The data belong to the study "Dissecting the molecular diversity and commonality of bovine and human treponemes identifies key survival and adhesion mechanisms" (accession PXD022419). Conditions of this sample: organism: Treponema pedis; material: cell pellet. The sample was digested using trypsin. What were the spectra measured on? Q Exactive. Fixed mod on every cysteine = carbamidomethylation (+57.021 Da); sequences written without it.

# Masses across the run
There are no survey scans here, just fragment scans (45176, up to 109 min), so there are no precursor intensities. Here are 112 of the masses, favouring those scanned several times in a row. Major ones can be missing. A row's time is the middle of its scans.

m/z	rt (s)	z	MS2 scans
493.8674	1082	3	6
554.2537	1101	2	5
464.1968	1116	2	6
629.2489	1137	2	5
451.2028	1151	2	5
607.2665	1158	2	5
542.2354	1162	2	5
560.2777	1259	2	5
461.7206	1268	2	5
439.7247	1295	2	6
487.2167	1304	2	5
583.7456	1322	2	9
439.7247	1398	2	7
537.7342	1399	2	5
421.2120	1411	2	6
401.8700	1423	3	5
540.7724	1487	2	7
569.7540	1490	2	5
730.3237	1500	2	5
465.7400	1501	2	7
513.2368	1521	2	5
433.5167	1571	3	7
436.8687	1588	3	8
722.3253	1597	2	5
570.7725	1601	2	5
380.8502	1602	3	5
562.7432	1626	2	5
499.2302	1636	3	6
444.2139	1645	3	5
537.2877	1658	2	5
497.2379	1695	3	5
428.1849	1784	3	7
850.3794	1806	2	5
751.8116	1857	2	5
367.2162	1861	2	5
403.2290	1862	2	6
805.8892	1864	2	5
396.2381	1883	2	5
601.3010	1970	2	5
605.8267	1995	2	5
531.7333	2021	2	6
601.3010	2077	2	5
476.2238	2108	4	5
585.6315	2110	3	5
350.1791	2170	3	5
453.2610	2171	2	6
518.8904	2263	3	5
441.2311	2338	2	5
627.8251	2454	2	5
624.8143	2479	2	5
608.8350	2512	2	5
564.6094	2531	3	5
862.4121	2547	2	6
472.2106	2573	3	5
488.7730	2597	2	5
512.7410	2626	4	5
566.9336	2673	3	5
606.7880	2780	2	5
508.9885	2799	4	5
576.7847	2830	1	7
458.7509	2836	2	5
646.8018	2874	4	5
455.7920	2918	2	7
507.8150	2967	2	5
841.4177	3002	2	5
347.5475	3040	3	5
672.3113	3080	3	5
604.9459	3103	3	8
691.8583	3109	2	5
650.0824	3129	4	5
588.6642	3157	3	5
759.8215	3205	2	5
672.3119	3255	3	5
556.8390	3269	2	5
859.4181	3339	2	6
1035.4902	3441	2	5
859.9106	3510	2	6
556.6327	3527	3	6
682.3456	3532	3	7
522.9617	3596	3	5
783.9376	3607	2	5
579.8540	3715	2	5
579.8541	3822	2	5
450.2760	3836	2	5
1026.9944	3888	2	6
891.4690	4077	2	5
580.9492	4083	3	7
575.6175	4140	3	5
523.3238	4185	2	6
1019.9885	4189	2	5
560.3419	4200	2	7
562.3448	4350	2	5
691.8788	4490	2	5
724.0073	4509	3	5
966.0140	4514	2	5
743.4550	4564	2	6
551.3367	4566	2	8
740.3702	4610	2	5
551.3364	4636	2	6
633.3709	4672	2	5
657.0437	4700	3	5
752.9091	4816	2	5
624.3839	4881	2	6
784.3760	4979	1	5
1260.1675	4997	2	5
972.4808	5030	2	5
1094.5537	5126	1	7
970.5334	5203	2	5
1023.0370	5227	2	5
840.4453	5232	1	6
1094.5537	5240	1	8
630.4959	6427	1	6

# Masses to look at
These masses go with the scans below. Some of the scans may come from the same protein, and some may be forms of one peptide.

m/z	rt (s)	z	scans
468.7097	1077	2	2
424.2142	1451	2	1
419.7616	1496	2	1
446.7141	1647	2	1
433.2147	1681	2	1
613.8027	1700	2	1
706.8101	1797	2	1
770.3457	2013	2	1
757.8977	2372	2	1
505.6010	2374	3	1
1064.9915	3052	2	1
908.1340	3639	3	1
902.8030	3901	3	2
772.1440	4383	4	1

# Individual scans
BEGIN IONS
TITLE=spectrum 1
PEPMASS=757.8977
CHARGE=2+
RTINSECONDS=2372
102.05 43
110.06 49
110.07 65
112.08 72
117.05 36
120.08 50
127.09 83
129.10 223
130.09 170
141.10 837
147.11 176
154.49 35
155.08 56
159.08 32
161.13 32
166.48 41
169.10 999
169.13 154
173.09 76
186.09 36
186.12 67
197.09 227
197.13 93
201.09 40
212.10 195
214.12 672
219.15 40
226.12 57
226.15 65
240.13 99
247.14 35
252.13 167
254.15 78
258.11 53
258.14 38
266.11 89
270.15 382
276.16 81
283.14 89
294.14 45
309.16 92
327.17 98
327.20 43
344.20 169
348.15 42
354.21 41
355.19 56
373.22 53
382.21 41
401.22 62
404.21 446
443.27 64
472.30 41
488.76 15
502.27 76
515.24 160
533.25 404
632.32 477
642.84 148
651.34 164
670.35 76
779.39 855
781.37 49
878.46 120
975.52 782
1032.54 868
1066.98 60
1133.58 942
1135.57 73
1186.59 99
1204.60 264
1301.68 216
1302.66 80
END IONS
Matches:
#1 VNPATGPVFVEGAEK (99%)
Fragment annotation:
ion	m/z
internal PA	169.10
y11	1133.58
y10	1032.54
y7	779.39
internal PA-CO	141.10
y9	975.52
b2	214.12
y6	632.32
y4	404.21
y5	533.25
internal PAT	270.15
y12	1204.60
b2-NH3	197.09
y1-H2O	129.10
y13	1301.68
internal NP	212.10
y1	147.11
y1-NH3	130.09
internal PVF	344.20
internal PAT-H2O	252.13
y13++	651.34
y5-H2O	515.24
internal PV-CO	169.13
y13-NH3++	642.84
y8	878.46
y12-H2O	1186.59
internal PATG	327.17
internal PV	197.13
internal NPA	283.14
internal GP-CO	127.09
y2	276.16
internal GPV	254.15
internal AT	173.09
a2	186.12
internal PVFV	443.27
internal GPVF	401.22
internal TGPV	355.19
internal GP	155.08
internal EGA	258.11
imm F	120.08
b3-NH3	294.14
imm E	102.05
b4	382.21
a4	354.21
internal AE	201.09
internal VF-CO	219.15
y2-H2O	258.14
internal VF	247.14
internal TG	159.08

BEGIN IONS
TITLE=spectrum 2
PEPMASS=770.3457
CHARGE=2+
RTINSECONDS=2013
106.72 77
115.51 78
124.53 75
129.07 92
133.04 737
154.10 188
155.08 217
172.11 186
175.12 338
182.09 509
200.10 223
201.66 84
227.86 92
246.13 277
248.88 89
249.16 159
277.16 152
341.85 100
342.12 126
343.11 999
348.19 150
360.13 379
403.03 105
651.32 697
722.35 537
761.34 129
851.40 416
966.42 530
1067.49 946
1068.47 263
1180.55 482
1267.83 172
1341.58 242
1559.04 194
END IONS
Matches:
#1 QACLTDEAGGNTFR (99%)
Fragment annotation:
ion	m/z
b3-NH3	343.11
y10	1067.49
imm C(cam)	133.04
y6	651.32
y7	722.35
y9	966.42
b2-H2O	182.09
y11	1180.55
y8	851.40
b3	360.13
y1	175.12
b2	200.10
a2	172.11
parent-H2O++	761.34
b3-H2O	342.12
internal AG	129.07

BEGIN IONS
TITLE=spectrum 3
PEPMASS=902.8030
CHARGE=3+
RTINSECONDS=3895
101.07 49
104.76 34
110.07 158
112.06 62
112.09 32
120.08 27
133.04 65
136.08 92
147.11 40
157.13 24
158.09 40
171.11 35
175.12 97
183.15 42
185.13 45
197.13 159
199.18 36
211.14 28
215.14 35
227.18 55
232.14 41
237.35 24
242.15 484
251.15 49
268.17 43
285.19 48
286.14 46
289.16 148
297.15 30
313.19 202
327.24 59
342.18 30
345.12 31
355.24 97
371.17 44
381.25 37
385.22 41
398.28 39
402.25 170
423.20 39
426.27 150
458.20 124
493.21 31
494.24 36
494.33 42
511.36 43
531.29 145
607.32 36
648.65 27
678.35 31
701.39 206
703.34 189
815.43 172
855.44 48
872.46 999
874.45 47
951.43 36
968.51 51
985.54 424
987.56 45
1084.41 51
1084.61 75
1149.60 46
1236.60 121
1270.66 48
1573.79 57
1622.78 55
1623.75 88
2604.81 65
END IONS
Matches:
#1 GALLALGDLHATMGDGEVIGNGIEIGGR (99%)
Fragment annotation:
ion	m/z
y9	872.46
b3	242.15
y10	985.54
y7	701.39
y8	815.43
y4	402.25
imm H	110.07
b5	426.27
y3	289.16
y5	531.29
y1	175.12
b4	355.24
y11	1084.61
a4	327.24
y16	1573.79
internal LL	227.18
b17	1622.78
y10-NH3	968.51
a2	101.07
internal LH	251.15
y13	1270.66
y9-NH3	855.44
internal LGD	286.14
internal AL	185.13
y2	232.14
y4-NH3	385.22
y1-NH3	158.09
internal GDLH	423.20
a5	398.28
internal LL-CO	199.18
internal LG	171.11
imm R-NH3	112.09
internal IGNG	342.18
internal AL-CO	157.13

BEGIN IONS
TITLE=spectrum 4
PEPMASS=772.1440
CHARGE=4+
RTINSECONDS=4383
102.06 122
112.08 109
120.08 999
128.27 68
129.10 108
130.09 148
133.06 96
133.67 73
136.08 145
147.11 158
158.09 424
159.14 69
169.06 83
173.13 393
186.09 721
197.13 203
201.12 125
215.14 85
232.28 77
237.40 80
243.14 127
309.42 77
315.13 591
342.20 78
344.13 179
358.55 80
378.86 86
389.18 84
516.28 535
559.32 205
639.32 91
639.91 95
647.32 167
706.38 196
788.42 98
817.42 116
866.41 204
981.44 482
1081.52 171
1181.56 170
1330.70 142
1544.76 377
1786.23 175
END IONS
Matches:
#1 NAEPVAHVKPMDILEFITVDCFGNQIK (90%)
Fragment annotation:
ion	m/z
imm F	120.08
b2	186.09
b3	315.13
y8	981.44
a2	158.09
internal TV-CO	173.13
y5	559.32
y7	866.41
internal PV	197.13
y6	706.38
internal PMD	344.13
y10	1181.56
y1	147.11
y1-NH3	130.09
y4-NH3++	243.14
internal TV	201.12
imm E	102.06
y1-H2O	129.10
internal IT	215.14
b2-NH3	169.06
internal DIL	342.20

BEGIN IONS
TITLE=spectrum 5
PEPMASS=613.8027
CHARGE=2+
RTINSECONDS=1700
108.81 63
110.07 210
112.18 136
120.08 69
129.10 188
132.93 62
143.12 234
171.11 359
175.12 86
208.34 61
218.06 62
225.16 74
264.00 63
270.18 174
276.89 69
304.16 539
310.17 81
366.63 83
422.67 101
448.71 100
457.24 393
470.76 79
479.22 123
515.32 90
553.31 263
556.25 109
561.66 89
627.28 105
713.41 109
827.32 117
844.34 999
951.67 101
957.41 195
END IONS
Matches:
#1 IGVIGCAHDER (99%)
Fragment annotation:
ion	m/z
y7	844.34
y2	304.16
b2	171.11
a2	143.12
imm H	110.07
y8	957.41
b3	270.18
y8++	479.22
y4	556.25
y5	627.28
y7++	422.67
y1	175.12
internal GC	218.06

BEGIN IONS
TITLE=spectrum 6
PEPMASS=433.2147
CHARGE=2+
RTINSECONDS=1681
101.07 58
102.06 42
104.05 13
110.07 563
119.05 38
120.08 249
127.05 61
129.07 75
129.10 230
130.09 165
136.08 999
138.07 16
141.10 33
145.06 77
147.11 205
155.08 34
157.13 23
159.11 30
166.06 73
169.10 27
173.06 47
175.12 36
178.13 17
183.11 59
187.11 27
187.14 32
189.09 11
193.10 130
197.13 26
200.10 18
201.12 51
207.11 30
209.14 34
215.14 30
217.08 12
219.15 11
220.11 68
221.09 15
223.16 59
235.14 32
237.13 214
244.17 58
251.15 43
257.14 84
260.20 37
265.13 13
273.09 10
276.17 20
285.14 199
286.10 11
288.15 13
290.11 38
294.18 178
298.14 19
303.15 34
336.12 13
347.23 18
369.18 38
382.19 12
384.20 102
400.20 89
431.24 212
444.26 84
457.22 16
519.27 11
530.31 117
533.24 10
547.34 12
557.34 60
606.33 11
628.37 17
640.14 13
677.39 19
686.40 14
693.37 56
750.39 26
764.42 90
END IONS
Matches:
#1 DGYVHFK (99%)
Fragment annotation:
ion	m/z
imm Y	136.08
imm H	110.07
imm F	120.08
y1-H2O	129.10
internal VH	237.13
y3	431.24
y1	147.11
internal HF	285.14
y2	294.18
y1-NH3	130.09
internal GY-CO	193.10
y4	530.31
internal VHF	384.20
internal YVH	400.20
internal HF-CO	257.14
a2	145.06
y5	693.37
b2	173.06
internal VH-CO	209.14
y6	750.39
y2-H2O	276.17
internal GYVH	457.22
internal GY	221.09
b3	336.12

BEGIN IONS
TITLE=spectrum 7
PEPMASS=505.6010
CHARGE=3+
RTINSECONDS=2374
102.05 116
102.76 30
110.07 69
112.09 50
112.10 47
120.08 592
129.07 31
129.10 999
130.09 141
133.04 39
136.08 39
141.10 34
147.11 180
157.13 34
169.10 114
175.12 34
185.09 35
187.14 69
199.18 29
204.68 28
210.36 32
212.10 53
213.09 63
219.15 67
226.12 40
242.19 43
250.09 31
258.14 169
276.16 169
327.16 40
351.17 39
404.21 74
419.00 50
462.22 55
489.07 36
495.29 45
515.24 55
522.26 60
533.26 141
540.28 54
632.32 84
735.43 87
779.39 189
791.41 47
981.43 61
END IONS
Same neutral mass as scan 1, in a different charge state and at about the same time. Shared peaks include scan 1's y1, y2, y4, y5, y6 and y7.
Matches:
#1 VNPATGPVFVEGAEK (99%)
Fragment annotation:
ion	m/z
y1-H2O	129.10
imm F	120.08
y7	779.39
y1	147.11
y2-H2O	258.14
y2	276.16
y5	533.26
y1-NH3	130.09
imm E	102.05
internal PA	169.10
y6	632.32
y4	404.21
b6-H2O	522.26
y5-H2O	515.24
b6	540.28
internal NP	212.10
internal PA-CO	141.10
internal GA	129.07

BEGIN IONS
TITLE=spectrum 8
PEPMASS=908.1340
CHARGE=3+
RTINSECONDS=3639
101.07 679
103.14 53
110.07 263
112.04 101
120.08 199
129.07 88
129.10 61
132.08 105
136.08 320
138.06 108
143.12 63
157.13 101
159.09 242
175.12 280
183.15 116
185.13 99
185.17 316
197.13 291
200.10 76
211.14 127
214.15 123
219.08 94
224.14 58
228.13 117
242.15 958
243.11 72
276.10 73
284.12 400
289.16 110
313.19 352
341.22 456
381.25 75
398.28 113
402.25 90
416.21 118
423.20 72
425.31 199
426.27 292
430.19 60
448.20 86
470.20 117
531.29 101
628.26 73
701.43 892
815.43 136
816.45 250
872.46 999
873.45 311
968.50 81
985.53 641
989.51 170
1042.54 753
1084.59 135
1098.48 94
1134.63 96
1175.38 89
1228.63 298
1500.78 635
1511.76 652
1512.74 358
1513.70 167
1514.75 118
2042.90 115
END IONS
Against scan 3, this peptide measures about 15.99 Da heavier. Recurring here: that scan's y1, y3, y4, y5, y8, y9, y10 and y11.
Matches:
#1 GALLALGDLHATM[Oxidation]GDGEVIGNGIEIGGR (90%)
Fragment annotation:
ion	m/z
y9	872.46
b3	242.15
a2	101.07
y10	985.53
b5	426.27
y1	175.12
imm H	110.07
y8	815.43
y11	1084.59
a3	214.15
internal IGG	228.13
a5	398.28
y3	289.16
y5	531.29
y4	402.25
b2	129.07
internal GDLH	423.20
b3-H2O	224.14

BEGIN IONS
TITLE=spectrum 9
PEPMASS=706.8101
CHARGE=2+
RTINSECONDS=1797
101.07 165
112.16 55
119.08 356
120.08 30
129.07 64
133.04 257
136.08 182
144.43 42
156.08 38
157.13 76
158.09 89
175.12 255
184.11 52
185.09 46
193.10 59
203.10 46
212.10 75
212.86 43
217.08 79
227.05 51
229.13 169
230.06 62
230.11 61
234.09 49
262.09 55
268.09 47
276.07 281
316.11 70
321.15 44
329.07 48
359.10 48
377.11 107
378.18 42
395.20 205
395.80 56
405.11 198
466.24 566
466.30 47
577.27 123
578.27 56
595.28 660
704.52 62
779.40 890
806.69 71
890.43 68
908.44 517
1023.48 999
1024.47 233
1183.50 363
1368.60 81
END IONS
Matches:
#1 GATCDEAIEAGYR (99%)
Fragment annotation:
ion	m/z
y9	1023.48
y7	779.40
y5	595.28
y4	466.24
y8	908.44
y10	1183.50
internal CD	276.07
imm C(cam)	133.04
y1	175.12
y3	395.20
internal CDE	405.11
imm Y	136.08
a2	101.07
y5-H2O	577.27
internal TCD	377.11
y1-NH3	158.09
b3-H2O	212.10
internal DEA	316.11
y8-H2O	890.43
b2	129.07
b3	230.11
y5-NH3	578.27
internal TC	262.09
internal TC-CO	234.09
internal TCD-H2O	359.10
y2-NH3	321.15
y3-NH3	378.18

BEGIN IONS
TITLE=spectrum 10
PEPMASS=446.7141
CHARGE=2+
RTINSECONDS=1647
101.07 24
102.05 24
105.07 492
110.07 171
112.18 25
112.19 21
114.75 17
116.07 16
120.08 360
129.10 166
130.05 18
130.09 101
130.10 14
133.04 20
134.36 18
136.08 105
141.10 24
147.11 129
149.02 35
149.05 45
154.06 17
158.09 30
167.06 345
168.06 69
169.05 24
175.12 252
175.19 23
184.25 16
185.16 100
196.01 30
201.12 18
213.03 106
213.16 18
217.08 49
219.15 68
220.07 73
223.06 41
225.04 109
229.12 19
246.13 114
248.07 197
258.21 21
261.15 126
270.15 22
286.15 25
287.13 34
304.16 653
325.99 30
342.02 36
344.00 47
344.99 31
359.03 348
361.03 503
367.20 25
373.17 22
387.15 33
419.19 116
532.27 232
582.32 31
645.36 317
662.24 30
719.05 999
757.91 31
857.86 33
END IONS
Matches:
#1 SCILDER (98%)
Fragment annotation:
ion	m/z
y2	304.16
y5	645.36
y1	175.12
y4	532.27
b2	248.07
y3	419.19
a2	220.07
y2-NH3	287.13
y1-NH3	158.09
y2-H2O	286.15
imm E	102.05
imm C(cam)	133.04

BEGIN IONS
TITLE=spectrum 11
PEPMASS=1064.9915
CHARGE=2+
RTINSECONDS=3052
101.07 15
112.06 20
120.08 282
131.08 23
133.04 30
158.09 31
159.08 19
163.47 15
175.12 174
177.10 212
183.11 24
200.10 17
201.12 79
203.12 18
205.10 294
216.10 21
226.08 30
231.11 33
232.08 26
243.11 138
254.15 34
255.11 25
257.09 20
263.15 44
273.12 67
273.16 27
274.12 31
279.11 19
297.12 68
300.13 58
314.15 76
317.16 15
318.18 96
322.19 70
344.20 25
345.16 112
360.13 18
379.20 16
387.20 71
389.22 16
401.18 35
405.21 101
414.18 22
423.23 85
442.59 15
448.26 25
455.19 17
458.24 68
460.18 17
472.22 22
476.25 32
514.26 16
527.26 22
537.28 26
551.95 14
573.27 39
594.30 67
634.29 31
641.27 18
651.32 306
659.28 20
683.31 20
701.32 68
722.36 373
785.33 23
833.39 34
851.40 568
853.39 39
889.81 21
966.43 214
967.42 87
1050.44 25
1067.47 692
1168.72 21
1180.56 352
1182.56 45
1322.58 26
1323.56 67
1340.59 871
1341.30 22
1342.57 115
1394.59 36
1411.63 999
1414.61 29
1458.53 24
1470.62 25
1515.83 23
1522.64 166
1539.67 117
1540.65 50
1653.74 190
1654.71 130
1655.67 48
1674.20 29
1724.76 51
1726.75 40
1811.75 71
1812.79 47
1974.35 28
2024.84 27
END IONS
Relative to scan 2, the neutral mass is about 589.29 Da heavier. Shared peaks include that scan's y1, y6, y7, y8, y9, y10 and y11.
Matches:
#1 GFLSANQACLTDEAGGNTFR (99%)
Fragment annotation:
ion	m/z
y13	1411.63
y12	1340.59
y10	1067.47
y8	851.40
y7	722.36
y11	1180.56
y6	651.32
b2	205.10
imm F	120.08
y9	966.43
a2	177.10
y15	1653.74
y1	175.12
internal NQ	243.11
internal ACL	345.16
b4	405.21
b3	318.18
y3	423.23
internal LS	201.12
internal ANQ	314.15
b4-H2O	387.20
y2	322.19
b5-H2O	458.24
b7-NH3	701.32
y5	594.30
y12-NH3	1323.56
internal SAN	273.12
y16	1724.76
b6-NH3	573.27
y13-NH3	1394.59
internal SANQ	401.18
y8-H2O	833.39
b5	476.25
y1-NH3	158.09
y6-NH3	634.29
imm C(cam)	133.04
internal AC	232.08
y12-H2O	1322.58
y4	537.28
internal SAN-H2O	255.11
a5	448.26
y10-NH3	1050.44
internal LS-H2O	183.11
internal SA-CO	131.08
internal NT	216.10
internal SA	159.08
internal QAC	360.13
internal QA	200.10
imm Q	101.07

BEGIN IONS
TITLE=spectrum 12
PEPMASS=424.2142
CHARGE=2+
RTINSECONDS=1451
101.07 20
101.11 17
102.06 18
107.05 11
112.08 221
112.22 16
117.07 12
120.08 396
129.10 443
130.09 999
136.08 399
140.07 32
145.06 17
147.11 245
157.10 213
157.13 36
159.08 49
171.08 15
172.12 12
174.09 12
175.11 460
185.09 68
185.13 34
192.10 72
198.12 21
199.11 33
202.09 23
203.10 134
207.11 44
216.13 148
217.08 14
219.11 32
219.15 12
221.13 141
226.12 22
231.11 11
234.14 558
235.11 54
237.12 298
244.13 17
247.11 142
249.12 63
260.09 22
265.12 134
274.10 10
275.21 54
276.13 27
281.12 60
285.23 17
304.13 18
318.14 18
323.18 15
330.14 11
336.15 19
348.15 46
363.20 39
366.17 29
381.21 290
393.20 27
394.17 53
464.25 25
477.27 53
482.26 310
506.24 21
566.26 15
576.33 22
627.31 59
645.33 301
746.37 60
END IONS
Matches:
#1 TTYTFSK (99%)
Fragment annotation:
ion	m/z
y1-NH3	130.09
y2	234.14
a2	175.11
y1-H2O	129.10
imm Y	136.08
imm F	120.08
y4	482.26
y5	645.33
internal TY-CO	237.12
y3	381.21
y1	147.11
y2-H2O	216.13
internal TY-H2O	247.11
internal TF-CO	221.13
internal TY	265.12
b2	203.10
b2-H2O	185.09
internal TF	249.12
y6	746.37
y5-H2O	627.31
internal FS	235.11
b3-H2O	348.15
internal FS-CO	207.11
y3-H2O	363.20
b3	366.17
y4-H2O	464.25
internal TFS	336.15
imm K	101.11
internal TF-H2O	231.11

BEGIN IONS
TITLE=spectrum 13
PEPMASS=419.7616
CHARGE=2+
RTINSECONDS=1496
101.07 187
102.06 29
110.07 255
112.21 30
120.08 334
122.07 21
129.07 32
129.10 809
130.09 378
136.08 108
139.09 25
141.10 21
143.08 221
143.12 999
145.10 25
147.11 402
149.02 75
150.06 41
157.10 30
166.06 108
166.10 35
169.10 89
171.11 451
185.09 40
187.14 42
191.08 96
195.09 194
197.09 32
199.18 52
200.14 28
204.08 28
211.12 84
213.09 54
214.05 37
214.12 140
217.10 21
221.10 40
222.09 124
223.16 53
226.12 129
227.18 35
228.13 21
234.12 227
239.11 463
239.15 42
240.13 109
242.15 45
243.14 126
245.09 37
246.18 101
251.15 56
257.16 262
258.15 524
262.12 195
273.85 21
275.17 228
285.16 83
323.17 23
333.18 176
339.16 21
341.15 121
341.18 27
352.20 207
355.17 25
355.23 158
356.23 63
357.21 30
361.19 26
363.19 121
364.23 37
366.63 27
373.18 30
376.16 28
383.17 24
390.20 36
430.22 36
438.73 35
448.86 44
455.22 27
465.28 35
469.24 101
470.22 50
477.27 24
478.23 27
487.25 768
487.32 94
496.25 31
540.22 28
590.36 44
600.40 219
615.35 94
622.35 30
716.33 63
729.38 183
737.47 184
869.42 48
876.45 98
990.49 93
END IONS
Matches:
#1 THIIQVK (99%)
Fragment annotation:
ion	m/z
y1-H2O	129.10
b2	239.11
y1	147.11
y1-NH3	130.09
imm H	110.07
y5	600.40
b3	352.20
imm Q	101.07
y6	737.47
internal IIQ	355.23
y2	246.18
y4	487.32
a2	211.12
y3-H2O	356.23
b2-H2O	221.10
internal HII	364.23
b4	465.28
y3-NH3	357.21
Probable co-eluting peptide: VAVNFNKPDQK (3+), giving b2 171.11, y2 275.17, y3 390.20, y4 487.25, y5 615.35, y6 729.38, y7 876.45, y8 990.49

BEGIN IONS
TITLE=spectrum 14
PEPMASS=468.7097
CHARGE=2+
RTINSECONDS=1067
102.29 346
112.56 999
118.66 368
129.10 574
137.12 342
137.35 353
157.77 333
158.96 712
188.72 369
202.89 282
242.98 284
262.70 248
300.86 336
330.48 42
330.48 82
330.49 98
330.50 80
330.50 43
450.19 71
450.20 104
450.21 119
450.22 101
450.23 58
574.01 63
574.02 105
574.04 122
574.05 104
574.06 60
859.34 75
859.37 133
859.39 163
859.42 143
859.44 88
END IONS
Matches: unidentified

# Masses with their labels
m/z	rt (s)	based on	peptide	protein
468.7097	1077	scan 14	unassigned	-
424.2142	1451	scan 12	TTYTFSK	Acetamidase/formamidase (S6A8A8)
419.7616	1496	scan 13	THIIQVK	Acetamidase/formamidase (S6A8A8)
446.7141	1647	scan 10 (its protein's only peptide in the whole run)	SCILDER	Uncharacterized protein (S5ZR83) (rests on one peptide)
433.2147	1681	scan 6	DGYVHFK	Acetamidase/formamidase (S6A8A8)
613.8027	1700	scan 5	IGVIGCAHDER	Acetamidase/formamidase (S6A8A8)
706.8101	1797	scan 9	GATCDEAIEAGYR	Acetamidase/formamidase (S6A8A8)
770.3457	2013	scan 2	QACLTDEAGGNTFR	Acetamidase/formamidase (S6A8A8)
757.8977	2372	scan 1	VNPATGPVFVEGAEK	Acetamidase/formamidase (S6A8A8)
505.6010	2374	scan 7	VNPATGPVFVEGAEK	Acetamidase/formamidase (S6A8A8)
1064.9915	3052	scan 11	GFLSANQACLTDEAGGNTFR	Acetamidase/formamidase (S6A8A8)
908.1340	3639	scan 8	GALLALGDLHATM[Oxidation]GDGEVIGNGIEIGGR	Acetamidase/formamidase (S6A8A8)
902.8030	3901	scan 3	GALLALGDLHATMGDGEVIGNGIEIGGR	Acetamidase/formamidase (S6A8A8)
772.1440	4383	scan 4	NAEPVAHVKPMDILEFITVDCFGNQIK	Acetamidase/formamidase (S6A8A8)

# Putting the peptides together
- Scans 1, 2, 3, 4, 5, 6, 7, 8, 9, 11, 12 and 13: 10 peptides of Acetamidase/formamidase (TPE_1008, S6A8A8, Treponema pedis). These scans cover residues 7-40, 54-68, 104-117, 127-137, 170-197, 227-239 and 264-283 of its 297 residues.